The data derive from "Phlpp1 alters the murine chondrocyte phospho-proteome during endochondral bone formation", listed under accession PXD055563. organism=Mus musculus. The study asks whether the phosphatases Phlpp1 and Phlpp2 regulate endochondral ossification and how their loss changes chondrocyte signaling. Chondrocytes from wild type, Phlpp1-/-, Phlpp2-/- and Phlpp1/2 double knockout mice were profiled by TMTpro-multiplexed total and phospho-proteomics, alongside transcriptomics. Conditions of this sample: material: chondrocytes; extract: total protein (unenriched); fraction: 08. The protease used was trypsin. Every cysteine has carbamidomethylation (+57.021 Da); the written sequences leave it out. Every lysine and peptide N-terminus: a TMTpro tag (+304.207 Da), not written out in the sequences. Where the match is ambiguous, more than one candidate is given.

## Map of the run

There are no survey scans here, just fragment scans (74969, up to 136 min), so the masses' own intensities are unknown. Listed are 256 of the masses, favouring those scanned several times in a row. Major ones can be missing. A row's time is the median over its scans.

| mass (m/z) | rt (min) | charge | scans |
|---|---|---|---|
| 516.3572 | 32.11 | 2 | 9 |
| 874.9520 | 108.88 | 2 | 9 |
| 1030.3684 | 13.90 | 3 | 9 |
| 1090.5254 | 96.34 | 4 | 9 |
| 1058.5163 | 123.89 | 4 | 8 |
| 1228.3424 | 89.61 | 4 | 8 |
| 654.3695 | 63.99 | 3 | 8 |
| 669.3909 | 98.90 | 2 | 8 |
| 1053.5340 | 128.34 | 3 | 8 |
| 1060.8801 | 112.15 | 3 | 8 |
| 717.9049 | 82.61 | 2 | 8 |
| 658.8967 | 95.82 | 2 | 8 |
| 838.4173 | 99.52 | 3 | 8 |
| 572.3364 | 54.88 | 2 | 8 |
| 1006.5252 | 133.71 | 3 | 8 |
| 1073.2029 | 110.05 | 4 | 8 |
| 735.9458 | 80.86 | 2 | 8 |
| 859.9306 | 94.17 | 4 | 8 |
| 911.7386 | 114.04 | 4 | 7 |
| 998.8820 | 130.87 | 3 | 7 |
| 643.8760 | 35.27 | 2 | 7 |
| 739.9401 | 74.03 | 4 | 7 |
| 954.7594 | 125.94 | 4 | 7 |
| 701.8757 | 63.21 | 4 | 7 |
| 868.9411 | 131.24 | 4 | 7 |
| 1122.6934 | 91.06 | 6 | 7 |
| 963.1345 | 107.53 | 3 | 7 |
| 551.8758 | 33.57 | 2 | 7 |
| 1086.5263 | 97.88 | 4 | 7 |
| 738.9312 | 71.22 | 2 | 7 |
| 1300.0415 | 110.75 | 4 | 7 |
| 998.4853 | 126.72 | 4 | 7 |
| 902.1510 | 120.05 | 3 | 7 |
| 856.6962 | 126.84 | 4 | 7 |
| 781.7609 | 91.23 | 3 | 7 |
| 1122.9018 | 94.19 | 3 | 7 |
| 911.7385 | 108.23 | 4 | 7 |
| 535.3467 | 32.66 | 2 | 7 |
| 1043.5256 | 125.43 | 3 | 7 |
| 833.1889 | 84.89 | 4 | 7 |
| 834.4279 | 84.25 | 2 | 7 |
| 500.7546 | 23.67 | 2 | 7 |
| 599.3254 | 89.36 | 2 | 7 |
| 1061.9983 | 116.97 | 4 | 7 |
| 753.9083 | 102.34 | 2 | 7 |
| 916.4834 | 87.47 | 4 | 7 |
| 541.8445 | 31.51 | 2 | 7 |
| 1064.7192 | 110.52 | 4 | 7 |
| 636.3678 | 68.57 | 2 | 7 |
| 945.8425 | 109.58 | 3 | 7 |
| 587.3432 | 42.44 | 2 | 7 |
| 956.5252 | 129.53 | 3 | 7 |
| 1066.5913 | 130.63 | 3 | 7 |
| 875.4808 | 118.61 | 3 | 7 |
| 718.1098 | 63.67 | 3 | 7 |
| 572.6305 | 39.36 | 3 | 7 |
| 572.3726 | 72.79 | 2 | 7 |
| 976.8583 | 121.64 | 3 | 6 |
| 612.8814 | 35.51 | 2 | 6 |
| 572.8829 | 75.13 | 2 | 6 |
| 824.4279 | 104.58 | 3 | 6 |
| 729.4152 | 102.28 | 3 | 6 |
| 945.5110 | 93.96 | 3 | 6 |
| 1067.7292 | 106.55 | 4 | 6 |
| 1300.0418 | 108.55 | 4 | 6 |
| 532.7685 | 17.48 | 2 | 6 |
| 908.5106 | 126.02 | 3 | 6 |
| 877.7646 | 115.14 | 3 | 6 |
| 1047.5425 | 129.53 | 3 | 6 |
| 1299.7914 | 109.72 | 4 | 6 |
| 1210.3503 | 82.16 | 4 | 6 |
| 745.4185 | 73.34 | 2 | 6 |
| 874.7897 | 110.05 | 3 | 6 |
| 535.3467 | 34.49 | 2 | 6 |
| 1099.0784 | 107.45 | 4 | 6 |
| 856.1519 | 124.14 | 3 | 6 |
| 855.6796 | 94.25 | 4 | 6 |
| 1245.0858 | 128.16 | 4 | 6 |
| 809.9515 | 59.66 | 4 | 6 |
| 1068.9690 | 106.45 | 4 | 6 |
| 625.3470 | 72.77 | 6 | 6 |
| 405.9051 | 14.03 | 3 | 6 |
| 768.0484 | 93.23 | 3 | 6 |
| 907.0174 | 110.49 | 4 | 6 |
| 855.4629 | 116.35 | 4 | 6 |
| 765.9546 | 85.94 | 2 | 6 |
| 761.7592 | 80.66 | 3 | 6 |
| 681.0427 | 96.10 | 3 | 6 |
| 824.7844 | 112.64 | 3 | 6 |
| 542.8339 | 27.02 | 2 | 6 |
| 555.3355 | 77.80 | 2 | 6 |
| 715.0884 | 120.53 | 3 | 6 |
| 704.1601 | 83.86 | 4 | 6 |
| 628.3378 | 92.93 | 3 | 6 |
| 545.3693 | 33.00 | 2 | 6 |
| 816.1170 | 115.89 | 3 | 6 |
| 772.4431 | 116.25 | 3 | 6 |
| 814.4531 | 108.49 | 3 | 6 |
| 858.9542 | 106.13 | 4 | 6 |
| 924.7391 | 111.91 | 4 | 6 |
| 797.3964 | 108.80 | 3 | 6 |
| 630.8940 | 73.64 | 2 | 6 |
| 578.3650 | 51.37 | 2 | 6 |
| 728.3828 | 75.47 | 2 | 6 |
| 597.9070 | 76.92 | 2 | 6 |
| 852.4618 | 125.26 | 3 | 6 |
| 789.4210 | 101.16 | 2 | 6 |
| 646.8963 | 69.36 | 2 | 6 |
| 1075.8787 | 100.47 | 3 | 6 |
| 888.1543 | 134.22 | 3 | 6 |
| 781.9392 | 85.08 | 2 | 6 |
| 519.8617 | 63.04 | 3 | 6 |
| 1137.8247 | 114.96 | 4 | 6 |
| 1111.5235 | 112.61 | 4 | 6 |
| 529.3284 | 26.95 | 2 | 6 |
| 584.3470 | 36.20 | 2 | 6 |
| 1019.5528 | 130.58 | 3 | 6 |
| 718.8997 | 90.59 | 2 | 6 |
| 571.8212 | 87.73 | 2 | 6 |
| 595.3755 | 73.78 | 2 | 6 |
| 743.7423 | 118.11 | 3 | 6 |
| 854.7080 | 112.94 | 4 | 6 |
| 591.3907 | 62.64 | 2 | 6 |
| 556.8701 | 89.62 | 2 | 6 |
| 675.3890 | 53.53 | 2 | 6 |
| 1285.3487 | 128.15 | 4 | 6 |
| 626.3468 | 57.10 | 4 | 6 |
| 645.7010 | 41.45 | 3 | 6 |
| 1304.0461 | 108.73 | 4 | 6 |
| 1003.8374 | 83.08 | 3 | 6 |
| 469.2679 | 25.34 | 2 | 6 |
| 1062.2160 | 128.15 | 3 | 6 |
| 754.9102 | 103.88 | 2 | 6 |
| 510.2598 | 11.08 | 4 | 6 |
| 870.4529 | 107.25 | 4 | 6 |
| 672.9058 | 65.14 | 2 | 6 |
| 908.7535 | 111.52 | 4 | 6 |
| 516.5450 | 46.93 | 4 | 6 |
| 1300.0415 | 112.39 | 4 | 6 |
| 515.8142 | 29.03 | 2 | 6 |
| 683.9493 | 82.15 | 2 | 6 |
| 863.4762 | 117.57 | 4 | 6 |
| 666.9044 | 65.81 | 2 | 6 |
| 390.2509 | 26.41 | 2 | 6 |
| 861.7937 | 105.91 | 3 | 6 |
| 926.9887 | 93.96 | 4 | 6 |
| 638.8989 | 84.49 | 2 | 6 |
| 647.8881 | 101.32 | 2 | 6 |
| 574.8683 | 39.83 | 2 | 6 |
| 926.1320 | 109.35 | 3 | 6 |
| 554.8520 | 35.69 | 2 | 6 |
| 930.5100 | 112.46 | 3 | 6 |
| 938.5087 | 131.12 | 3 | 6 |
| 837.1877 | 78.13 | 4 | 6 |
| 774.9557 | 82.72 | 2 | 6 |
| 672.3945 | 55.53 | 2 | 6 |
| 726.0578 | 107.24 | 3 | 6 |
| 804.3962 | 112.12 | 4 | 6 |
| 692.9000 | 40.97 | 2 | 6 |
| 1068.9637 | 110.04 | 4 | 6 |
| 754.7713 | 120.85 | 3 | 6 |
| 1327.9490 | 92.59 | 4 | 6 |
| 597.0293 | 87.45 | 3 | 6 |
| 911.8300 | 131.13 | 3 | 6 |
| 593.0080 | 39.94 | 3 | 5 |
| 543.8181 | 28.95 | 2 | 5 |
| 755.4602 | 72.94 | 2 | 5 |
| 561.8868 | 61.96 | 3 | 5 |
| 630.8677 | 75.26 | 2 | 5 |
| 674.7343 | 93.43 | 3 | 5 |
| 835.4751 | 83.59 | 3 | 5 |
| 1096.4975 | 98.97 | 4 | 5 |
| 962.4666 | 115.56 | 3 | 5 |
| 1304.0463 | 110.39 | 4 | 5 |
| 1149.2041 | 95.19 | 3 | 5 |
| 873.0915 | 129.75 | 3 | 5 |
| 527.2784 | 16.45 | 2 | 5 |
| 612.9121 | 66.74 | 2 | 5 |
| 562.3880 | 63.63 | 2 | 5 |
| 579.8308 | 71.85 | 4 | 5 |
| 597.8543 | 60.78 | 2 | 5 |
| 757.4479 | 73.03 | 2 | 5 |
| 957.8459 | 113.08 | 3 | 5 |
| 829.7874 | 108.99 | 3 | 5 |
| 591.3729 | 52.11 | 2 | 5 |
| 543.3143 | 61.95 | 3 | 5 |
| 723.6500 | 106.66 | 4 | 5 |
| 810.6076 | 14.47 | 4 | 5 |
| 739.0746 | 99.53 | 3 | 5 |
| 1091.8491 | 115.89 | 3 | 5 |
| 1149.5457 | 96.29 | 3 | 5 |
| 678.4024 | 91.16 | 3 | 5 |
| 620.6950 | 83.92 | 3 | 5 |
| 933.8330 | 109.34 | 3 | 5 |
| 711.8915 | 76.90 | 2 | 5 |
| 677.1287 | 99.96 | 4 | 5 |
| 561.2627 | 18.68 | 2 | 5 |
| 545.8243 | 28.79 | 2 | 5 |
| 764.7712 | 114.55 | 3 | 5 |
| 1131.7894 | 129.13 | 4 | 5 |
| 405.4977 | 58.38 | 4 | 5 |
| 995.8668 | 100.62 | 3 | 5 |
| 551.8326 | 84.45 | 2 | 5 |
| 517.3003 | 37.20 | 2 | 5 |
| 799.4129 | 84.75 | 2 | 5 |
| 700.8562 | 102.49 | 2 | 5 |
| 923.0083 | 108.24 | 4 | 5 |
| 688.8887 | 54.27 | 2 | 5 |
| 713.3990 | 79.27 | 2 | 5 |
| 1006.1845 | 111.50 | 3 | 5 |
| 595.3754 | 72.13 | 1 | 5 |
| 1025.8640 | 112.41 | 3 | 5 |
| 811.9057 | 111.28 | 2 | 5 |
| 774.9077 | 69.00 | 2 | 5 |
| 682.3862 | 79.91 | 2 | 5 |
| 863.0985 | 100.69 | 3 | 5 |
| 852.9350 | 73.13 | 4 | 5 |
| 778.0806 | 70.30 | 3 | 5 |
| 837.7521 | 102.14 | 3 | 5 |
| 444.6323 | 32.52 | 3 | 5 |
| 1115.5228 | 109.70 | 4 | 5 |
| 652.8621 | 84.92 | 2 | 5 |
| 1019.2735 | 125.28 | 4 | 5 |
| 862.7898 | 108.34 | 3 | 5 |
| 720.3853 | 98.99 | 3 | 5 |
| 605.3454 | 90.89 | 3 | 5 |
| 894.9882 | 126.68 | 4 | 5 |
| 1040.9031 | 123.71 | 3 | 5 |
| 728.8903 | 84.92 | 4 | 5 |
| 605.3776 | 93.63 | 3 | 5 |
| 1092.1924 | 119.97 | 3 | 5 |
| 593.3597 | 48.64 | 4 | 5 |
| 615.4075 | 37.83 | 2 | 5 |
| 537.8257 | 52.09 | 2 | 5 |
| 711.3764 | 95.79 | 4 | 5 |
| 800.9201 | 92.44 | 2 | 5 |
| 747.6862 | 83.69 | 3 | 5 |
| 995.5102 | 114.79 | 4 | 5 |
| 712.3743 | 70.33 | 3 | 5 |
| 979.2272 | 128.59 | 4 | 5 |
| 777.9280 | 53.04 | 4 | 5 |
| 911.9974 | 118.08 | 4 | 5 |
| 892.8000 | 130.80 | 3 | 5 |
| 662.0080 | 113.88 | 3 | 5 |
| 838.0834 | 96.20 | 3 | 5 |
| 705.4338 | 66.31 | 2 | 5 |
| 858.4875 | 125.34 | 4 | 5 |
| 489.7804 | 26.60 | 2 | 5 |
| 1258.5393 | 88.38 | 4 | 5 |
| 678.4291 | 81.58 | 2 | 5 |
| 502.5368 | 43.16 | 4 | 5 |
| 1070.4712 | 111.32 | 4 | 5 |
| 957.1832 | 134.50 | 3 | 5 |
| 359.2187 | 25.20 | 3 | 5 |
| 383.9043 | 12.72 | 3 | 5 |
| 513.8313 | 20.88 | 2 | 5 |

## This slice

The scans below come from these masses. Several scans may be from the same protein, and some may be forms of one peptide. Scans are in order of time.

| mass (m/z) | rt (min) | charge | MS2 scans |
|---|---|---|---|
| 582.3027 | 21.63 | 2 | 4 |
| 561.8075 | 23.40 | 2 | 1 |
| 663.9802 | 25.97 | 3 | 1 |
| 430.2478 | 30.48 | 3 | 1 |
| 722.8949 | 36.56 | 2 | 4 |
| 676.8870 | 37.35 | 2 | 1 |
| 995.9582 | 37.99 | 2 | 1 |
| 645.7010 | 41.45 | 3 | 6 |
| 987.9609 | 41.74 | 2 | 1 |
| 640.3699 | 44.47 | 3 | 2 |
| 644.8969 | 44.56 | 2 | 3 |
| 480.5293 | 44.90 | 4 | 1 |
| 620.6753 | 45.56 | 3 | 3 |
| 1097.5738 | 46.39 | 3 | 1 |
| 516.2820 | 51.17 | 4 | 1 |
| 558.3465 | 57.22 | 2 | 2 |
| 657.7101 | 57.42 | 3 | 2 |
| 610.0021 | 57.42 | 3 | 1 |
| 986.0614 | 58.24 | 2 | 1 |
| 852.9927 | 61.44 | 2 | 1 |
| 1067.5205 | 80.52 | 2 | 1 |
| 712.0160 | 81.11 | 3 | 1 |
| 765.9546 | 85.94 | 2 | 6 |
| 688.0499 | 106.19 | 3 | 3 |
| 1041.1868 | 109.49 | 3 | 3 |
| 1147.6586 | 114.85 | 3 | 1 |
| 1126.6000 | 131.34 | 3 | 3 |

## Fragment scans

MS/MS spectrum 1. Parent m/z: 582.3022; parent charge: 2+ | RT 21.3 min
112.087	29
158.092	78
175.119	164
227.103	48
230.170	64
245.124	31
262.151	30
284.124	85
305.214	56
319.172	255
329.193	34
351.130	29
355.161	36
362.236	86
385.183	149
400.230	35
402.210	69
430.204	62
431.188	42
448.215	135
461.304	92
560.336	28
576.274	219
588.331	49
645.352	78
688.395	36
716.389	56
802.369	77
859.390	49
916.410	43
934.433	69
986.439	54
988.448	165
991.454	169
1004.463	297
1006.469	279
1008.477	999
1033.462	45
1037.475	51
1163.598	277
Peak annotations: {"175.119": "y1 +R", "262.151": "y2 +S", "319.172": "y3 +G", "448.215": "y4 +Q[Deamidated]", "576.274": "y6 +GA", "802.369": "y8 +PE", "362.236": "b1 +G", "588.331": "b3 +PE", "645.352": "b4 +G", "716.389": "b5 +A", "158.092": "y1-NH3", "245.124": "y2-NH3", "430.204": "y4-H2O", "431.188": "y4-NH3", "560.336": "a3", "688.395": "a5", "1163.598": "prec", "284.124": "int PEG", "355.161": "int PEGA", "112.087": "imm R-NH3", "305.214": "intact tag"}
Hits:
* GPEGAQ[Deamidated]GSR (very high)
Source protein: Collagen alpha-1(II) chain (Col2a1, P28481)

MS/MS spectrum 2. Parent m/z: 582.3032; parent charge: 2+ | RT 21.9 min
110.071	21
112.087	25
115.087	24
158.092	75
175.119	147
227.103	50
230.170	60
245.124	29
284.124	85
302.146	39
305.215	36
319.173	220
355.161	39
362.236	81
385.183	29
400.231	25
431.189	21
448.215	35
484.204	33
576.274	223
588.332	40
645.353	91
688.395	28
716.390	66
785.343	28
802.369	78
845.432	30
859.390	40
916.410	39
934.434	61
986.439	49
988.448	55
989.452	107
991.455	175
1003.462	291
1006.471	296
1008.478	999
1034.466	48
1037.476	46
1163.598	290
The same precursor as scan 1. Shared peaks include that scan's b3, b4, b5, y1, y3, y4, y6 and y8.
Peak annotations: {"175.119": "y1 +R", "319.173": "y3 +GS", "448.215": "y4 +Q[Deamidated]", "576.274": "y6 +GA", "802.369": "y8 +PE", "362.236": "b1 +G", "588.332": "b3 +PE", "645.353": "b4 +G", "716.390": "b5 +A", "845.432": "b6 +Q[Deamidated]", "158.092": "y1-NH3", "245.124": "y2-NH3", "302.146": "y3-NH3", "431.189": "y4-NH3", "785.343": "y8-NH3", "688.395": "a5", "1163.598": "prec", "284.124": "int PEG", "355.161": "int PEGA", "484.204": "int PEGAQ[Deamidated]", "112.087": "imm R-NH3", "305.215": "intact tag"}
Hits:
* GPEGAQ[Deamidated]GSR (very high)
Source protein: Collagen alpha-1(II) chain (Col2a1, P28481)

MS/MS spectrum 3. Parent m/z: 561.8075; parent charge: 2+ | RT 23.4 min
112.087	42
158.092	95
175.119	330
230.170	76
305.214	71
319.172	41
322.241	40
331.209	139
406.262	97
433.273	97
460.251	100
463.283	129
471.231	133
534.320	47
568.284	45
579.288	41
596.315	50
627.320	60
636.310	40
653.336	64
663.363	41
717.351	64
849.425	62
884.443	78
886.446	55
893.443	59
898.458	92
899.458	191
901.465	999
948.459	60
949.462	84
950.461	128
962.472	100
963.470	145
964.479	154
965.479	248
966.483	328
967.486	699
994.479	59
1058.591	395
Peak annotations: {"175.119": "y1 +R", "331.209": "y3 +GV", "460.251": "y4 +E", "433.273": "b1 +Q", "534.320": "b2 +T", "663.363": "b3 +E", "849.425": "b5 +EG", "158.092": "y1-NH3", "112.087": "imm R-NH3", "305.214": "intact tag"}
Hits:
* QTEEGVR (very high)
Source protein: Enhancer of rudimentary homolog (Erh, G3UW85)

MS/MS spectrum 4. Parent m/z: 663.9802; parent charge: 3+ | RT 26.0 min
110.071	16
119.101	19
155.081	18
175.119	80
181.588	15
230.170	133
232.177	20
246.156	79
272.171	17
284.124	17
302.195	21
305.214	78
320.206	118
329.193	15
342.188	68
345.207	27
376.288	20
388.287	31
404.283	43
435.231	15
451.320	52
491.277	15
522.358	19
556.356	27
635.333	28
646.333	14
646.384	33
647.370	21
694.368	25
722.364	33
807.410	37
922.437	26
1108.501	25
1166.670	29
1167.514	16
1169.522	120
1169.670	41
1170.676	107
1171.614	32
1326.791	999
Peak annotations: {"175.119": "y1 +R", "272.171": "y2 +P", "329.193": "y3 +G", "491.277": "b2 +GE", "635.333": "b4 +SG", "722.364": "b5 +S", "807.410": "y9-CH4SO", "694.368": "a5", "305.214": "intact tag"}
Hits:
* GESGSPGENGSPGPM[Oxidation]GPR (high)
Source protein: Collagen alpha-1(II) chain (Col2a1, P28481)

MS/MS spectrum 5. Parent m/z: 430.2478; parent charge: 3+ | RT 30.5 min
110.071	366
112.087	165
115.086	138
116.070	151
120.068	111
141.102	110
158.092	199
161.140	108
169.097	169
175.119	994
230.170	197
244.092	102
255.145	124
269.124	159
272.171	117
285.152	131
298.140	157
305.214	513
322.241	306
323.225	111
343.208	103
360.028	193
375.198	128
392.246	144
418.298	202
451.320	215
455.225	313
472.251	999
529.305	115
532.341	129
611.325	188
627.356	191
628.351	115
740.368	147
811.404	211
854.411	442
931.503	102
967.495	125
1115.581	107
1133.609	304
Peak annotations: {"175.119": "y1 +R", "375.198": "y3 +AE", "472.251": "y4 +P", "628.351": "y5 +R", "418.298": "b1 +L", "532.341": "b2 +N", "158.092": "y1-NH3", "455.225": "y4-NH3", "611.325": "y5-NH3", "740.368": "y6-NH3", "854.411": "y7-NH3", "141.102": "int PA-CO", "169.097": "int PA", "244.092": "int NE", "298.140": "int PAE", "112.087": "imm R-NH3", "305.214": "intact tag"}
Hits:
* LNERPAER (very high)
Source protein: RNA cytidine acetyltransferase (Nat10, Q8K224)

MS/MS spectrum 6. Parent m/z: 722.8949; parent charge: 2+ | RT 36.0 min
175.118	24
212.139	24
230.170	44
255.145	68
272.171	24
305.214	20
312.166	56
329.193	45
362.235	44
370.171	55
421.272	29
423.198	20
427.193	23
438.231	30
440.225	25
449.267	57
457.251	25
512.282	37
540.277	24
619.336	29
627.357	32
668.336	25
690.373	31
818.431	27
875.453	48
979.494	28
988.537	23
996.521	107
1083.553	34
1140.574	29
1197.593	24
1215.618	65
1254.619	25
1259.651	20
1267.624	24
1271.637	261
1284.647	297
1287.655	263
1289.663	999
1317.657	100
Peak annotations: {"175.118": "y1 +R", "272.171": "y2 +P", "329.193": "y3 +G", "457.251": "y4 +Q", "627.357": "y6 +GL", "996.521": "y10", "1083.553": "y11 +S", "362.235": "b1 +G", "449.267": "b2 +S", "619.336": "b4 +P[Oxidation]G", "690.373": "b5 +A", "818.431": "b6 +Q", "875.453": "b7 +G", "988.537": "b8 +L", "255.145": "y2-NH3", "312.166": "y3-NH3", "440.225": "y4-NH3", "979.494": "y10-NH3", "421.272": "a2", "370.171": "int P[Oxidation]GAQ", "427.193": "int P[Oxidation]GAQG", "540.277": "int P[Oxidation]GAQGL", "305.214": "intact tag"}
Hits:
* GSP[Oxidation]GAQGLQGPR (moderate)
Source protein: Collagen alpha-1(II) chain (Col2a1, P28481), if the peptide is right

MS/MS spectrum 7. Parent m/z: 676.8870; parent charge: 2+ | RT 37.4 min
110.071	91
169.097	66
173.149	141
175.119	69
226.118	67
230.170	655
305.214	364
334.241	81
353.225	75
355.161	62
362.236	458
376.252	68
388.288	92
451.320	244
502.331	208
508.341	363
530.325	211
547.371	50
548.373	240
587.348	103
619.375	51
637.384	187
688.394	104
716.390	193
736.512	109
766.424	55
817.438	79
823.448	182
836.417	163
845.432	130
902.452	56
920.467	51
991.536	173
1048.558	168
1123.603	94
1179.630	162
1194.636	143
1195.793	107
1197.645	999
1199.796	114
Peak annotations: {"451.320": "y1 +K", "508.341": "y2 +G", "637.384": "y3 +E", "766.424": "y4 +E", "823.448": "y5 +G", "991.536": "y7 +PA", "362.236": "b1 +G", "530.325": "b3 +PA", "587.348": "b4 +G", "716.390": "b5 +E", "845.432": "b6 +E", "902.452": "b7 +G", "619.375": "y3-H2O", "334.241": "a1", "502.331": "a3", "688.394": "a5", "817.438": "a6", "226.118": "int PAG", "355.161": "int PAGE", "305.214": "intact tag"}
Hits:
* GPAGEEGK (very high)
Source protein: Collagen alpha-1(II) chain (Col2a1, P28481) (or a close relative)

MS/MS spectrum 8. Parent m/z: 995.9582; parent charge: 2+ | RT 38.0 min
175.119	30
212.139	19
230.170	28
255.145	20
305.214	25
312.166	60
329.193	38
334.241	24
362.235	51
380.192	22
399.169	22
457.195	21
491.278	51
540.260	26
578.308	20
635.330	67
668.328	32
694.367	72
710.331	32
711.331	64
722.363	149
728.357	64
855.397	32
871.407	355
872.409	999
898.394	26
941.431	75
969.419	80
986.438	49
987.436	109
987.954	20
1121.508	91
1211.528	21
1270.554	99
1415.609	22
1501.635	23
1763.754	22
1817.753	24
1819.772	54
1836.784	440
Against scan 4, this peptide measures about 0.98 Da heavier. The peaks in common include that scan's b2, b4, b5, y1 and y3.
Peak annotations: {"175.119": "y1 +R", "329.193": "y3 +GP", "871.407": "y9", "986.438": "y10 +N[Deamidated]", "362.235": "b1 +G", "491.278": "b2 +E", "578.308": "b3 +S", "635.330": "b4 +G", "722.363": "b5 +S", "255.145": "y2-NH3", "312.166": "y3-NH3", "710.331": "y7-NH3", "334.241": "a1", "694.367": "a5", "987.436": "prec-NH3^2", "399.169": "int PGPM[Oxidation]", "305.214": "intact tag"}
Hits:
* GESGSPGEN[Deamidated]GSPGPM[Oxidation]GPR (moderate)
Source protein: Collagen alpha-1(II) chain (Col2a1, P28481), if the peptide is right

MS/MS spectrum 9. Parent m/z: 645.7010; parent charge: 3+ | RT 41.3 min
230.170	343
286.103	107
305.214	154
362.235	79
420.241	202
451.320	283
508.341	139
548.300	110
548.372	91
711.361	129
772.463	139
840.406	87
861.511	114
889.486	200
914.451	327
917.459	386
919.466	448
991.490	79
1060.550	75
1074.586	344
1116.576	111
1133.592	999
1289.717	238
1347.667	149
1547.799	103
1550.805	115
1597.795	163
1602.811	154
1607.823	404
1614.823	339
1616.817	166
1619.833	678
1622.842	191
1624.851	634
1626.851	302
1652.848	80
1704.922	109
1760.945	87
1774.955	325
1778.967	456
Peak annotations: {"451.320": "y1 +K", "508.341": "y2 +G", "861.511": "y6", "362.235": "b1 +G", "1074.586": "b8", "772.463": "b5-NH3", "548.372": "a3", "305.214": "intact tag"}
Hits:
* GLTGRP[Oxidation]GDAGPQGK (very low)
Source protein: Collagen alpha-1(II) chain (Col2a1, P28481), if the peptide is right

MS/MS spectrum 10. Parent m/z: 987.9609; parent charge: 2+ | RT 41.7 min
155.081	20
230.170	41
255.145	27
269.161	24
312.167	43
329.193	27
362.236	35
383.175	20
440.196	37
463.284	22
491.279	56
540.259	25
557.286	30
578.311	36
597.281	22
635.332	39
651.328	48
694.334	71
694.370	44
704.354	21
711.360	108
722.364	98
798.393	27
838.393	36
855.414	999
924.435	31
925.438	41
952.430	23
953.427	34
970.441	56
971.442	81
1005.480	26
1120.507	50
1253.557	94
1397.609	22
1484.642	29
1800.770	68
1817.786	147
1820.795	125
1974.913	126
Against scan 4, the neutral mass is about 15.01 Da lighter. Shared peaks include that scan's b2, b4, b5 and y3.
Peak annotations: {"329.193": "y3 +GPR", "557.286": "y5 +PM", "711.360": "y7 +PG", "798.393": "y8 +S", "855.414": "y9 +G", "970.441": "y10 +N[Deamidated]", "1253.557": "y13 +PGE", "1397.609": "y15 +GS", "1484.642": "y16 +S", "362.236": "b1 +G", "491.279": "b2 +E", "578.311": "b3 +S", "635.332": "b4 +G", "722.364": "b5 +S", "1005.480": "b8 +PGE", "1120.507": "b9 +N[Deamidated]", "255.145": "y2-NH3", "312.167": "y3-NH3", "540.259": "y5-NH3", "597.281": "y6-NH3", "694.334": "y7-NH3", "838.393": "y9-NH3", "952.430": "y10-H2O", "704.354": "b5-H2O", "463.284": "a2", "694.370": "a5", "1974.913": "prec", "155.081": "int PG", "383.175": "int PGPM", "440.196": "int PGPMG"}
Hits:
* GESGSPGEN[Deamidated]GSPGPMGPR (very high)
Source protein: Collagen alpha-1(II) chain (Col2a1, P28481)

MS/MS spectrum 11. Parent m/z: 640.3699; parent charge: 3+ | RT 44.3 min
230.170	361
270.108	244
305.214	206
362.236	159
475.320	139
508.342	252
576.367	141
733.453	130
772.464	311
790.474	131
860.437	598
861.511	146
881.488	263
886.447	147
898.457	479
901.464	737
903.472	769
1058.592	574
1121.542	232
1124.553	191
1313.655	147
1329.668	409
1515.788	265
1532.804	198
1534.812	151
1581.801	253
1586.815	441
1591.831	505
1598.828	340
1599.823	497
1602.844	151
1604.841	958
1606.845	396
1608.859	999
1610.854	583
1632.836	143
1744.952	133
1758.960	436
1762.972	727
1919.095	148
Peak annotations: {"508.342": "y2 +GK", "733.453": "y4 +PQ", "790.474": "y5 +G", "861.511": "y6 +A", "362.236": "b1 +G", "475.320": "b2 +L", "576.367": "b3 +T", "1058.592": "b8", "772.464": "b5-NH3", "1919.095": "prec", "305.214": "intact tag"}
Hits:
* GLTGRPGDAGPQGK (high)
Source protein: Collagen alpha-1(II) chain (Col2a1, P28481)

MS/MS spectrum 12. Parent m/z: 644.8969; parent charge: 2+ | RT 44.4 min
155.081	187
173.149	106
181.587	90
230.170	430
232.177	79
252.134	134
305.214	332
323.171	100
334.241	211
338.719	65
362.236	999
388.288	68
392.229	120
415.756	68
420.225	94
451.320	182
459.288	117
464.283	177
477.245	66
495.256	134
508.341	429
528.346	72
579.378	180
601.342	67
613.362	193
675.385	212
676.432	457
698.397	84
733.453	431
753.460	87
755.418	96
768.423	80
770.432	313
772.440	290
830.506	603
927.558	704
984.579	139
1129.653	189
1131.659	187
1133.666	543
Peak annotations: {"451.320": "y1 +K", "508.341": "y2 +G", "579.378": "y3 +A", "676.432": "y4 +P", "338.719": "y4^2", "733.453": "y5 +G", "830.506": "y6 +P", "415.756": "y6^2", "927.558": "y7 +P", "464.283": "y7^2", "362.236": "b1 +G", "459.288": "b2 +P", "613.362": "b4 +PG", "334.241": "a1", "528.346": "a3", "155.081": "int PG", "252.134": "int PPG", "323.171": "int PGPA", "420.225": "int PPGPA", "477.245": "int PPGPAG", "305.214": "intact tag"}
Hits:
* GPPGPAGK (very high)
Source protein: Collagen alpha-1(II) chain (Col2a1, P28481) (or a close relative)

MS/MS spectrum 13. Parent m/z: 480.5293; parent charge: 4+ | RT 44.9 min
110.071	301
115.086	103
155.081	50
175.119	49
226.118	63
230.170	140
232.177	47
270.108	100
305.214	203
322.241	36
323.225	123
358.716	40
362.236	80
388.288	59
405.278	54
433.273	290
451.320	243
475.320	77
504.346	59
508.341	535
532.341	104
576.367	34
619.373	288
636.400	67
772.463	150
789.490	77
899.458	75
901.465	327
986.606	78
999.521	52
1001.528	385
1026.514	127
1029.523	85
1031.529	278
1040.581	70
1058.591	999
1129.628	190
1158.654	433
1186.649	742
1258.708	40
Same neutral mass as scan 11, at another charge. The peaks in common include that scan's b1, b2, b3, b8 and y2.
Peak annotations: {"451.320": "y1 +K", "508.341": "y2 +G", "636.400": "y3 +Q", "362.236": "b1 +G", "475.320": "b2 +L", "576.367": "b3 +T", "789.490": "b5 +GR", "1058.591": "b8 +PGD", "1129.628": "b9 +A", "1186.649": "b10 +G", "619.373": "y3-NH3", "358.716": "y4-NH3^2", "772.463": "b5-NH3", "1040.581": "b8-H2O", "1158.654": "a10", "155.081": "int PG", "226.118": "int PQ", "270.108": "int PGD", "305.214": "intact tag"}
Hits:
* GLTGRPGDAGPQGK (very high)
Source protein: Collagen alpha-1(II) chain (Col2a1, P28481)

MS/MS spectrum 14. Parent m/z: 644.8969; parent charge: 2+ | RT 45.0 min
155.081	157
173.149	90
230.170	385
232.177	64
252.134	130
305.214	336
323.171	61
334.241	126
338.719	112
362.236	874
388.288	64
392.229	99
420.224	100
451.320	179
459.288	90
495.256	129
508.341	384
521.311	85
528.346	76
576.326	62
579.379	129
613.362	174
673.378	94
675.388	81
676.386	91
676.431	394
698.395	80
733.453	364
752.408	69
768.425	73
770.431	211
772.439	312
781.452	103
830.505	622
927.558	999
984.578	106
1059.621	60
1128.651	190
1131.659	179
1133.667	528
Same precursor as scan 12. Recurring here: scan 12's y1, y2, y3, y4, y4^2, y5, y6 and y7.
Peak annotations: {"451.320": "y1 +K", "508.341": "y2 +G", "579.379": "y3 +A", "676.431": "y4 +P", "338.719": "y4^2", "733.453": "y5 +G", "830.505": "y6 +P", "927.558": "y7 +P", "362.236": "b1 +G", "459.288": "b2 +P", "613.362": "b4 +PG", "781.452": "b6 +PA", "334.241": "a1", "528.346": "a3", "155.081": "int PG", "252.134": "int PPG", "323.171": "int PGPA", "420.224": "int PPGPA", "305.214": "intact tag"}
Hits:
* GPPGPAGK (very high)
Source protein: Collagen alpha-1(II) chain (Col2a1, P28481) (or a close relative)

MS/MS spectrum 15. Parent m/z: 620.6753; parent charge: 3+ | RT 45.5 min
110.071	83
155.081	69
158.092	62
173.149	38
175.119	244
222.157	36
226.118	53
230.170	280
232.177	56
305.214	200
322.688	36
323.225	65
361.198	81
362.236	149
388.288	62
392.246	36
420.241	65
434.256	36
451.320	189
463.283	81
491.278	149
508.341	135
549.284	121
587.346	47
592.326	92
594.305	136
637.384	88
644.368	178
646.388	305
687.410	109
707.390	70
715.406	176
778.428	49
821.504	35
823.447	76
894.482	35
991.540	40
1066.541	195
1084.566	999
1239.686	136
Relative to scan 7, the neutral mass is about 507.24 Da heavier. Shared peaks include that scan's b1, y1, y2, y3, y5 and y7.
Peak annotations: {"451.320": "y1 +K", "508.341": "y2 +G", "637.384": "y3 +E", "823.447": "y5 +GE", "894.482": "y6 +A", "991.540": "y7 +P", "362.236": "b1 +G", "587.346": "b3 +PQ", "644.368": "b4 +G", "715.406": "b5 +A", "687.410": "a5", "226.118": "int GAP", "305.214": "intact tag"}
Hits:
* GPQGAPGPAGEEGK (very high)
Source protein: Collagen alpha-1(II) chain (Col2a1, P28481)

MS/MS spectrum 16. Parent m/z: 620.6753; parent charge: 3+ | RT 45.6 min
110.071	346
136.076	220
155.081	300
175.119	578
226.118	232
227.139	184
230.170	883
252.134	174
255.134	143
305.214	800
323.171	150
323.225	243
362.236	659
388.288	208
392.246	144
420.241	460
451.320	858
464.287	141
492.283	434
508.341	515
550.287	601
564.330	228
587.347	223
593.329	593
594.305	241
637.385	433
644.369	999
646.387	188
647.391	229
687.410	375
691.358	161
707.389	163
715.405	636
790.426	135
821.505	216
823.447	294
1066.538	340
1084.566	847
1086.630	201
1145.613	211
The same precursor as scan 15 and at about the same time. Shared peaks include that scan's b1, b3, b4, b5, y1, y2, y3 and y5.
Peak annotations: {"451.320": "y1 +K", "508.341": "y2 +G", "637.385": "y3 +E", "823.447": "y5 +GE", "1145.613": "y9", "362.236": "b1 +G", "587.347": "b3 +PQ", "644.369": "b4 +G", "715.405": "b5 +A", "687.410": "a5", "226.118": "int GAP", "252.134": "int PGP", "323.171": "int APGP", "305.214": "intact tag"}
Hits:
* GPQGAPGPAGEEGK (very high)
Source protein: Collagen alpha-1(II) chain (Col2a1, P28481)

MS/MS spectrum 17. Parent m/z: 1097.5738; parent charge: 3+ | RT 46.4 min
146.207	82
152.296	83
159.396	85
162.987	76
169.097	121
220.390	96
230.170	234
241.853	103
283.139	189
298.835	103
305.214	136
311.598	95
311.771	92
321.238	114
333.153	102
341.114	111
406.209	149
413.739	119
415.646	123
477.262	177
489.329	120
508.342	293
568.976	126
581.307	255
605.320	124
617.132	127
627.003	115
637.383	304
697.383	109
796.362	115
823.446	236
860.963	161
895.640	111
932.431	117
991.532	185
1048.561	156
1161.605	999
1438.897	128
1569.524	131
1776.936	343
Peak annotations: {"508.342": "y2 +GK", "637.383": "y3 +E", "823.446": "y5 +GE", "991.532": "y7 +PA", "1048.561": "y8 +G", "1161.605": "y9 +P[Oxidation]", "581.307": "y9^2", "477.262": "b2 +GD", "605.320": "b3 +Q", "697.383": "b8^2", "1776.936": "b13", "169.097": "int PA", "283.139": "int GPQ", "305.214": "intact tag"}
Hits:
* GDQGP[Oxidation]KGETGPAGPQGAP[Oxidation]GPAGEEGK (very low)
Source protein: Collagen alpha-1(II) chain (Col2a1, P28481), if the peptide is right

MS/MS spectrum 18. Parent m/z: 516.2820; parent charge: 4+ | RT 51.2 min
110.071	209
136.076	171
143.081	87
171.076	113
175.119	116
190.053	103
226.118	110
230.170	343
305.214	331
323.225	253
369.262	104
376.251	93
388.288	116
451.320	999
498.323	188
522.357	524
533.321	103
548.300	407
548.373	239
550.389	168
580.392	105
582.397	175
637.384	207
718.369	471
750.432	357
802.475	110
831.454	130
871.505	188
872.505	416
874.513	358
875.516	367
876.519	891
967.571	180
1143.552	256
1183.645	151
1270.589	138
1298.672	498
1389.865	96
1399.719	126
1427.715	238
Peak annotations: {"451.320": "y1 +K", "637.384": "y3 +GE", "750.432": "y4 +P[Oxidation]", "376.251": "b1 +A", "548.300": "b3 +GD", "718.369": "b5 +P[Oxidation]G", "831.454": "b6 +L", "226.118": "int GPA", "305.214": "intact tag"}
Hits:
* AGDP[Oxidation]GLQGPAGAP[Oxidation]GEK (low)
Source protein: Collagen alpha-1(II) chain (Col2a1, P28481), if the peptide is right

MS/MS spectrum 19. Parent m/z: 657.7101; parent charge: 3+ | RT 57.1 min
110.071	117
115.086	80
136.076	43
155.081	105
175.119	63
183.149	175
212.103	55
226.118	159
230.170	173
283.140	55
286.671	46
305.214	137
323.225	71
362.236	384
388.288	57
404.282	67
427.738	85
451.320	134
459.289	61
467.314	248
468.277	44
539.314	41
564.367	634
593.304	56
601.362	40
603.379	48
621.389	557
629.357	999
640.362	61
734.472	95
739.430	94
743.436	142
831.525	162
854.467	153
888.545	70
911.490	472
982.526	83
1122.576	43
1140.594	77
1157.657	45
Peak annotations: {"451.320": "y1 +K", "564.367": "y2 +P[Oxidation]", "621.389": "y3 +G", "734.472": "y4 +L", "831.525": "y5 +P", "888.545": "y6 +G", "362.236": "b1 +G", "459.289": "b2 +P", "629.357": "b4 +P[Oxidation]G", "854.467": "b6 +PQ", "911.490": "b7 +G", "982.526": "b8 +A", "1140.594": "b10 +TG", "603.379": "y3-H2O", "1122.576": "b10-H2O", "601.362": "a4", "155.081": "int GP", "226.118": "int PQ", "283.140": "int GPQ", "305.214": "intact tag"}
Hits:
* GPP[Oxidation]GPQGATGPLGP[Oxidation]K (moderate)
Source protein: Collagen alpha-1(II) chain (Col2a1, P28481), if the peptide is right

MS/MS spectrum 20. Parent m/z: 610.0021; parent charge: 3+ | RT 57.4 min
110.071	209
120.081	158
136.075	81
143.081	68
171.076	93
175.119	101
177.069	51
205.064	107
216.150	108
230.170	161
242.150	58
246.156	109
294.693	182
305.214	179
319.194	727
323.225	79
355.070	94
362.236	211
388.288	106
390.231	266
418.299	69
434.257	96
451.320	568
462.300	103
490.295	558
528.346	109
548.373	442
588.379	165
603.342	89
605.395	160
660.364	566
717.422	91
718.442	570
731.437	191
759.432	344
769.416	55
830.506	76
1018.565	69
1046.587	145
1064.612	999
Peak annotations: {"451.320": "y1 +K", "548.373": "y2 +P", "605.395": "y3 +G", "718.442": "y4 +P[Oxidation]", "362.236": "b1 +G", "490.295": "b2 +Q", "603.342": "b3 +P[Oxidation]", "660.364": "b4 +G", "759.432": "b5 +V", "462.300": "a2", "731.437": "a5", "143.081": "int P[Oxidation]G-CO", "171.076": "int P[Oxidation]G", "177.069": "int M[Oxidation]G-CO", "205.064": "int M[Oxidation]G", "120.081": "imm F", "305.214": "intact tag"}
Hits:
* GQP[Oxidation]GVM[Oxidation]GFP[Oxidation]GPK (high)
Source protein: Collagen alpha-1(II) chain (Col2a1, P28481) (or a close relative)

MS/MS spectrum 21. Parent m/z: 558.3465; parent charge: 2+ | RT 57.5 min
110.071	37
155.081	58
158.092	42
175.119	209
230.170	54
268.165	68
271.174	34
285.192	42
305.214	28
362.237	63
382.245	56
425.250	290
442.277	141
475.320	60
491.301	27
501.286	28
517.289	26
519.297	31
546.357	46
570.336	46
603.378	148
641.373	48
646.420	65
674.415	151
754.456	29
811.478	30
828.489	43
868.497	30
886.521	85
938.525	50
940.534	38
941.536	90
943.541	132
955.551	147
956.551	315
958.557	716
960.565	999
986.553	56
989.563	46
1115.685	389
Peak annotations: {"175.119": "y1 +R", "442.277": "y4 +PGL", "570.336": "y6 +GA", "641.373": "y7 +A", "754.456": "y8 +L", "362.237": "b1 +G", "475.320": "b2 +L", "546.357": "b3 +A", "603.378": "b4 +G", "674.415": "b5 +A", "828.489": "b7 +PG", "158.092": "y1-NH3", "271.174": "y2-NH3", "425.250": "y4-NH3", "646.420": "a5", "1115.685": "prec", "268.165": "int PGL", "305.214": "intact tag"}
Hits:
* GLAGAPGLR (very high)
Source protein: Collagen alpha-1(II) chain (Col2a1, P28481)

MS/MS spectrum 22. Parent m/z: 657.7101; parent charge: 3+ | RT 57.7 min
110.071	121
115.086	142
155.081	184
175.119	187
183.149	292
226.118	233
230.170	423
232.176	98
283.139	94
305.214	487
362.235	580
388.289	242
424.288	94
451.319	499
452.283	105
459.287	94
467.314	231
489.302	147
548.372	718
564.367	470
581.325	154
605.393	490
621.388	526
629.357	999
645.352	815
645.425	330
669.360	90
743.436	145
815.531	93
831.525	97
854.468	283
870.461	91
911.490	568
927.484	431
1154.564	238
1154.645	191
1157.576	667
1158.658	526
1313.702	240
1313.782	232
Peak annotations: {"451.319": "y1 +K", "564.367": "y2 +P[Oxidation]", "621.388": "y3 +G", "831.525": "y5 +PL", "362.235": "b1 +G", "459.287": "b2 +P", "629.357": "b4 +P[Oxidation]G", "854.468": "b6 +PQ", "911.490": "b7 +G", "283.139": "int GPQ", "305.214": "intact tag"}
Hits:
* GPP[Oxidation]GPQGATGPLGP[Oxidation]K (very low)
* GPP[Oxidation]GPQGATGP[Oxidation]LGPK (very low)
* GPP[Oxidation]GP[Oxidation]QGATGPLGPK (very low)
Source protein: Collagen alpha-1(II) chain (Col2a1, P28481), if the peptide is right

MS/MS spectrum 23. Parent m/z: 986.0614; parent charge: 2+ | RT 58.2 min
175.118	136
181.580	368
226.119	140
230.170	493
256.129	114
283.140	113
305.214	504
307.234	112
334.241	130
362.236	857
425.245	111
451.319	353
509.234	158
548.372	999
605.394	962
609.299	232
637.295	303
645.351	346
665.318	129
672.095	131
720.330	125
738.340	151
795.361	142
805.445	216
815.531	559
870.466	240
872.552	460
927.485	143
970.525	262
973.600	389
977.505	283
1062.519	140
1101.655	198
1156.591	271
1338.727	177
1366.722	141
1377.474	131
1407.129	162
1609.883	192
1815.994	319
Peak annotations: {"451.319": "y1 +K", "548.372": "y2 +P", "605.394": "y3 +G", "815.531": "y5 +PL", "872.552": "y6 +G", "973.600": "y7 +T", "1101.655": "y9 +GA", "1609.883": "y14", "805.445": "y14^2", "362.236": "b1 +G", "645.351": "b4 +P[Oxidation]P[Oxidation]G", "870.466": "b6 +PQ", "927.485": "b7 +G", "1156.591": "b10 +ATG", "1366.722": "b12 +PL", "334.241": "a1", "1338.727": "a12", "226.119": "int PQ", "256.129": "int TGP", "283.140": "int GPQ", "509.234": "int P[Oxidation]P[Oxidation]GPQ", "305.214": "intact tag"}
Hits:
* GP[Oxidation]P[Oxidation]GPQGATGPLGPK (moderate)
Source protein: Collagen alpha-1(II) chain (Col2a1, P28481), if the peptide is right

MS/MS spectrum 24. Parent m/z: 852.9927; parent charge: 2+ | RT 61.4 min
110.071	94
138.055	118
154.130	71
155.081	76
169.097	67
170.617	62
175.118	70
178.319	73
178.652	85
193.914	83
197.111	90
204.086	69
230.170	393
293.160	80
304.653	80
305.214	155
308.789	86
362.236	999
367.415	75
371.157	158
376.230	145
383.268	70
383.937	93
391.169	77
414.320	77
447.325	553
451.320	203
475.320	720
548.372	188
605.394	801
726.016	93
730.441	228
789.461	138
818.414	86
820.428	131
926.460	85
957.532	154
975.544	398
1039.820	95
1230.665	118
Peak annotations: {"451.320": "y1 +K", "548.372": "y2 +P", "605.394": "y3 +G", "975.544": "y7", "1230.665": "y10 +PGT", "362.236": "b1 +G", "475.320": "b2 +L", "730.441": "b5 +PGT", "957.532": "y7-H2O", "447.325": "a2", "155.081": "int PG", "371.157": "int PGTD", "305.214": "intact tag"}
Hits:
* GLPGTPGTDGPK (very high)
Source protein: Collagen alpha-1(II) chain (Col2a1, P28481)

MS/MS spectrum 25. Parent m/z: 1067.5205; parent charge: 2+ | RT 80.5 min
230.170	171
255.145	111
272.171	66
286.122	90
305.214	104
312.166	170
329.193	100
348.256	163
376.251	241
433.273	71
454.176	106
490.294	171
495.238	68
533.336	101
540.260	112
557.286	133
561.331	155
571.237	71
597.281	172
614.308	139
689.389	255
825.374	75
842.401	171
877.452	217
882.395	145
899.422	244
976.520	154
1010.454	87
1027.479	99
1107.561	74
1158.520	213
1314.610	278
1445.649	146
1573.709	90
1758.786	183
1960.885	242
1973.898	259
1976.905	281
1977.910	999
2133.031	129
Peak annotations: {"272.171": "y2 +PR", "329.193": "y3 +G", "557.286": "y5 +PM", "614.308": "y6 +G", "842.401": "y8 +PM", "899.422": "y9 +G", "1027.479": "y10 +Q", "1158.520": "y11 +M", "1314.610": "y13 +GV", "1445.649": "y14 +M", "1573.709": "y15 +Q", "1758.786": "y18 +GGA", "376.251": "b1 +A", "433.273": "b2 +G", "490.294": "b3 +G", "561.331": "b4 +A", "689.389": "b5 +Q", "877.452": "b7 +MG", "976.520": "b8 +V", "1107.561": "b9 +M", "255.145": "y2-NH3", "312.166": "y3-NH3", "540.260": "y5-NH3", "597.281": "y6-NH3", "825.374": "y8-NH3", "882.395": "y9-NH3", "1010.454": "y10-NH3", "348.256": "a1", "533.336": "a4", "286.122": "int GPM", "571.237": "int PMGPMG", "305.214": "intact tag"}
Hits:
* AGGAQMGVMQGPMGPMGPR (very high)
Source protein: Collagen alpha-1(II) chain (Col2a1, P28481)

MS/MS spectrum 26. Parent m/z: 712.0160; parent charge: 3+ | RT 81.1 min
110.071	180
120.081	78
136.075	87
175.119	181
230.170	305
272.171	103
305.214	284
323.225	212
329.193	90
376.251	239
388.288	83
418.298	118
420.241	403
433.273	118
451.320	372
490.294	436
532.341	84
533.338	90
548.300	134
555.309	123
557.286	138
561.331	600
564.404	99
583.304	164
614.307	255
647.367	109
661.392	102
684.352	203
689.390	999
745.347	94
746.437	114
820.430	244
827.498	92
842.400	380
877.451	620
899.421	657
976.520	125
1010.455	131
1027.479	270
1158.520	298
Same neutral mass as scan 25, at another charge. Recurring here: that scan's y2, y3, y5, y6, y8, y9, y10 and y11.
Peak annotations: {"175.119": "y1 +R", "272.171": "y2 +P", "329.193": "y3 +G", "557.286": "y5 +PM", "614.307": "y6 +G", "745.347": "y7 +M", "842.400": "y8 +P", "899.421": "y9 +G", "1027.479": "y10 +Q", "1158.520": "y11 +M", "376.251": "b1 +A", "433.273": "b2 +G", "490.294": "b3 +G", "561.331": "b4 +A", "689.390": "b5 +Q", "820.430": "b6 +M", "877.451": "b7 +G", "976.520": "b8 +V", "1010.455": "y10-NH3", "533.338": "a4", "661.392": "a5", "305.214": "intact tag"}
Hits:
* AGGAQMGVMQGPMGPMGPR (very high)
Source protein: Collagen alpha-1(II) chain (Col2a1, P28481)

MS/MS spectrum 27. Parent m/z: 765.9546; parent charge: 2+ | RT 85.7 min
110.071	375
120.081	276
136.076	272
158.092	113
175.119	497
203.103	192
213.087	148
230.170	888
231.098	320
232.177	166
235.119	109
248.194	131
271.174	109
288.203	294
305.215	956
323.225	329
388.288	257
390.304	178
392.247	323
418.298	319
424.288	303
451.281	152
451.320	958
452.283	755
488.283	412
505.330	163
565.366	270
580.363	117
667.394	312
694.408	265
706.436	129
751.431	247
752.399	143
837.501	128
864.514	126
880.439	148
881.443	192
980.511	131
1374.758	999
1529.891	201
Peak annotations: {"451.320": "y1 +K", "580.363": "y2 +E", "667.394": "y3 +S", "837.501": "y5 +GI", "452.283": "b1 +F", "565.366": "b2 +I", "694.408": "b3 +E", "751.431": "b4 +G", "864.514": "b5 +I", "424.288": "a1", "120.081": "imm F", "305.215": "intact tag"}
Hits:
* FIEGISEK (very high)
Source protein: RNA cytidine acetyltransferase (Nat10, Q8K224)

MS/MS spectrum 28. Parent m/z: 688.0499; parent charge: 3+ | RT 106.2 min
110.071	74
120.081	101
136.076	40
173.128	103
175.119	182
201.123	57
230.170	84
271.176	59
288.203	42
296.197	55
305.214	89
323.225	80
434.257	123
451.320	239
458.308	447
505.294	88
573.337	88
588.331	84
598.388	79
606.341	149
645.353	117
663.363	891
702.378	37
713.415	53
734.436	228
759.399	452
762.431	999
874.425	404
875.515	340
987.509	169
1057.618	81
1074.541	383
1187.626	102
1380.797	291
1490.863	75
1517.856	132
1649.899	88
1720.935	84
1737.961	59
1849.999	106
Peak annotations: {"175.119": "y1 +R", "288.203": "y2 +I", "458.308": "y4 +GI", "573.337": "y5 +D", "702.378": "y6 +E", "759.399": "y7 +G", "874.425": "y8 +D", "987.509": "y9 +I", "1074.541": "y10 +S", "1187.626": "y11 +L", "434.257": "b1 +E", "505.294": "b2 +A", "606.341": "b3 +T", "663.363": "b4 +G", "762.431": "b5 +V", "875.515": "b6 +L", "271.176": "y2-NH3", "588.331": "b3-H2O", "645.353": "b4-H2O", "1057.618": "b8-H2O", "734.436": "a5", "173.128": "int LS-CO", "201.123": "int LS", "305.214": "intact tag"}
Hits:
* EATGVLLSIDGEDGIIR (very high)
Source protein: Transcription elongation factor SPT5 (Supt5h, O55201)

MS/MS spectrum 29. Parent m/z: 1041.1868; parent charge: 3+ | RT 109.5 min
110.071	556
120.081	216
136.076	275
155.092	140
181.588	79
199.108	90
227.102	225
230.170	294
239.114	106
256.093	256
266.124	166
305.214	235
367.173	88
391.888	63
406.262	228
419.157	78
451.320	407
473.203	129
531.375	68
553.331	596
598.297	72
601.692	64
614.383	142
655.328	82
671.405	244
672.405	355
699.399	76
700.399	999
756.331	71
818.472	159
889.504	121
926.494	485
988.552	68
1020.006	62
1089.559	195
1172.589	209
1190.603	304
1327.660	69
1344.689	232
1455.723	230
Peak annotations: {"451.320": "y1 +K", "614.383": "y2 +Y", "671.405": "y3 +G", "818.472": "y4 +F", "889.504": "y5 +A", "406.262": "b1 +T", "553.331": "b2 +F", "700.399": "b3 +F", "926.494": "b5 +PE", "1089.559": "b6 +Y", "1190.603": "b7 +T", "1327.660": "b8 +H", "1455.723": "b9 +Q", "1172.589": "b7-H2O", "655.328": "b8-H2O^2", "672.405": "a3", "199.108": "int PE-CO", "227.102": "int PE", "239.114": "int TH", "266.124": "int HQ", "367.173": "int THQ", "756.331": "int PEYTHQ", "110.071": "imm H", "120.081": "imm F", "136.076": "imm Y", "305.214": "intact tag"}
Hits:
* TFFPEYTHQLFGDDETAFGYK (very high)
Source protein: Histone acetyltransferase type B catalytic subunit (Hat1, Q8BY71)

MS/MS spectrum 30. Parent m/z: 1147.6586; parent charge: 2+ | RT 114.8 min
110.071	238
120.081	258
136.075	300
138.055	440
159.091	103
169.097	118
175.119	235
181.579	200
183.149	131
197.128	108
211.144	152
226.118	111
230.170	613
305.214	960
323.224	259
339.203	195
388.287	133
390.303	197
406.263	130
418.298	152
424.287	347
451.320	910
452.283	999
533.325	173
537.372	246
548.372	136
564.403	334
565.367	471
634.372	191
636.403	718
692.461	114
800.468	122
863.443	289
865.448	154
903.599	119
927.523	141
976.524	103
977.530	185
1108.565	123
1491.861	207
Peak annotations: {"451.320": "y1 +K", "564.403": "y2 +I", "692.461": "y3 +Q", "452.283": "b1 +F", "565.367": "b2 +I", "636.403": "b3 +A", "927.523": "b5 +YQ", "424.287": "a1", "537.372": "a2", "183.149": "int PL-CO", "211.144": "int PL", "339.203": "int PLQ", "120.081": "imm F", "136.075": "imm Y", "305.214": "intact tag"}
Hits:
* FIAYQFTDTPLQIK picked at isotope +1 (very high)
Source protein: Transcription elongation factor SPT5 (Supt5h, O55201)

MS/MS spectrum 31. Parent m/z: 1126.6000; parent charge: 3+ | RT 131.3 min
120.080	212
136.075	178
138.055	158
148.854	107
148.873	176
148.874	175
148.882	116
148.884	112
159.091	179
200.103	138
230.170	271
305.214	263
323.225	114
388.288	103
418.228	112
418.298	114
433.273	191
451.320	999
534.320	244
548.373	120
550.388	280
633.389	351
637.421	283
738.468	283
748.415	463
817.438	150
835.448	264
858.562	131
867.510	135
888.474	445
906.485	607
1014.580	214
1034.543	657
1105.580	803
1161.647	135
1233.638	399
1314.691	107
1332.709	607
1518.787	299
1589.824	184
Peak annotations: {"451.320": "y1 +K", "550.388": "y2 +V", "637.421": "y3 +S", "738.468": "y4 +T", "867.510": "y5 +E", "1014.580": "y6 +F", "1161.647": "y7 +F", "433.273": "b1 +Q", "534.320": "b2 +T", "633.389": "b3 +V", "748.415": "b4 +D", "835.448": "b5 +S", "906.485": "b6 +A", "1034.543": "b7 +Q", "1105.580": "b8 +A", "1233.638": "b9 +Q", "1332.709": "b10 +V", "1518.787": "b11 +W", "1589.824": "b12 +A", "817.438": "b5-H2O", "888.474": "b6-H2O", "1314.691": "b10-H2O", "200.103": "int AQ", "120.080": "imm F", "159.091": "imm W", "305.214": "intact tag"}
Hits:
* QTVDSAQAQVWALSQGLEFFETSVK (very high)
Source protein: Intraflagellar transport protein 27 homolog (Ift27, Q9D0P8)

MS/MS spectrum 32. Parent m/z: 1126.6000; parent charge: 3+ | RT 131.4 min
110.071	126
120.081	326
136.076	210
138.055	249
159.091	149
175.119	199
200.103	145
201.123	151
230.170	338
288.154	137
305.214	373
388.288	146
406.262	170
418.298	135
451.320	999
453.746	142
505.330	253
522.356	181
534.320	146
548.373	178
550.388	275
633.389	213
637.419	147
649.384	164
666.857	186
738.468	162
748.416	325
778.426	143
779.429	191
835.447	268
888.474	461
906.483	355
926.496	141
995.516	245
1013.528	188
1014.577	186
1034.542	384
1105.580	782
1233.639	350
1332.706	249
The same precursor as scan 31 and at about the same time. Recurring here: scan 31's b8, b9, b10, y1, y2, y3, y4 and y6.
Peak annotations: {"451.320": "y1 +K", "550.388": "y2 +V", "637.419": "y3 +S", "738.468": "y4 +T", "1014.577": "y6 +FE", "534.320": "b2 +QT", "633.389": "b3 +V", "748.416": "b4 +D", "835.447": "b5 +S", "906.483": "b6 +A", "1034.542": "b7 +Q", "1105.580": "b8 +A", "1233.639": "b9 +Q", "1332.706": "b10 +V", "888.474": "b6-H2O", "200.103": "int AQ", "201.123": "int TV", "288.154": "int TSV", "120.081": "imm F", "159.091": "imm W", "305.214": "intact tag"}
Hits:
* QTVDSAQAQVWALSQGLEFFETSVK (very high)
Source protein: Intraflagellar transport protein 27 homolog (Ift27, Q9D0P8)

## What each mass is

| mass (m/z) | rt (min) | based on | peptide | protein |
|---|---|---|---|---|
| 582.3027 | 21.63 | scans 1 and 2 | GPEGAQ[Deamidated]GSR | Col2a1 |
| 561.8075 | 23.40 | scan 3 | QTEEGVR | Erh |
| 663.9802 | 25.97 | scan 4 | GESGSPGENGSPGPM[Oxidation]GPR | Col2a1 |
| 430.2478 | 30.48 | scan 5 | LNERPAER | Nat10 |
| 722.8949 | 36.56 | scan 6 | GSP[Oxidation]GAQGLQGPR (uncertain) | Col2a1, if the peptide is right |
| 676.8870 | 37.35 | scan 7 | GPAGEEGK | Col2a1 (or a close relative) |
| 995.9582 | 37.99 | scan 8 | GESGSPGEN[Deamidated]GSPGPM[Oxidation]GPR (uncertain) | Col2a1, if the peptide is right |
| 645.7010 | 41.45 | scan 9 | GLTGRP[Oxidation]GDAGPQGK (only a guess) | Col2a1, if the peptide is right |
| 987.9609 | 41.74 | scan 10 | GESGSPGEN[Deamidated]GSPGPMGPR | Col2a1 |
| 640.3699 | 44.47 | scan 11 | GLTGRPGDAGPQGK | Col2a1 |
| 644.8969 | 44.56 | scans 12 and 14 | GPPGPAGK | Col2a1 (or a close relative) |
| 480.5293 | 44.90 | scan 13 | GLTGRPGDAGPQGK | Col2a1 |
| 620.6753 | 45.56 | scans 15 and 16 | GPQGAPGPAGEEGK | Col2a1 |
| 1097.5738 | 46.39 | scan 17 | GDQGP[Oxidation]KGETGPAGPQGAP[Oxidation]GPAGEEGK (only a guess) | Col2a1, if the peptide is right |
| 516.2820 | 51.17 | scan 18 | AGDP[Oxidation]GLQGPAGAP[Oxidation]GEK (only a guess) | Col2a1, if the peptide is right |
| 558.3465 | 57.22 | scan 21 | GLAGAPGLR | Col2a1 |
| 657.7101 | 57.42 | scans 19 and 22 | GPP[Oxidation]GPQGATGPLGP[Oxidation]K (uncertain) | Col2a1, if the peptide is right |
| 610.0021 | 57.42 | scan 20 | GQP[Oxidation]GVM[Oxidation]GFP[Oxidation]GPK | Col2a1 (or a close relative) |
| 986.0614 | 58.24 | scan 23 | GP[Oxidation]P[Oxidation]GPQGATGPLGPK (uncertain) | Col2a1, if the peptide is right |
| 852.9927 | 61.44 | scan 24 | GLPGTPGTDGPK | Col2a1 |
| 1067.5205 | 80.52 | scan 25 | AGGAQMGVMQGPMGPMGPR | Col2a1 |
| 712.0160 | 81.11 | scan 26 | AGGAQMGVMQGPMGPMGPR | Col2a1 |
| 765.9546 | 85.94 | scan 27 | FIEGISEK | Nat10 |
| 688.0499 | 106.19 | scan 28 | EATGVLLSIDGEDGIIR | Supt5h |
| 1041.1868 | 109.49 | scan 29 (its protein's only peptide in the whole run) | TFFPEYTHQLFGDDETAFGYK | Hat1 (rests on one peptide) |
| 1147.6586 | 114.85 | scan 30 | FIAYQFTDTPLQIK picked at isotope +1 | Supt5h |
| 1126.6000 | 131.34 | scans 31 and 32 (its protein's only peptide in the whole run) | QTVDSAQAQVWALSQGLEFFETSVK | Ift27 (rests on one peptide) |

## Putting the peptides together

- Scans 1, 2, 4, 7, 10, 11, 12, 13, 14, 15, 16, 20, 21, 24, 25 and 26: 10 peptides of Collagen alpha-1(II) chain (Col2a1, P28481). These scans cover residues 191-209, 243-250, 309-326, 384-392, 477-490, 561-574, 597-608, 621-629 and 720-731 of its 1487 residues. 3 of the peptides could also come from a close relative. Scans 6, 8, 9, 17, 18, 19, 22 and 23 may belong here too.
- Scans 5 and 27: 2 peptides of RNA cytidine acetyltransferase (Nat10, Q8K224). These scans cover residues 267-274 and 698-705 of its 1024 residues.
- Scans 28 and 30: 2 peptides of Transcription elongation factor SPT5 (Supt5h, O55201). These scans cover residues 198-211 and 1044-1060 of its 1082 residues.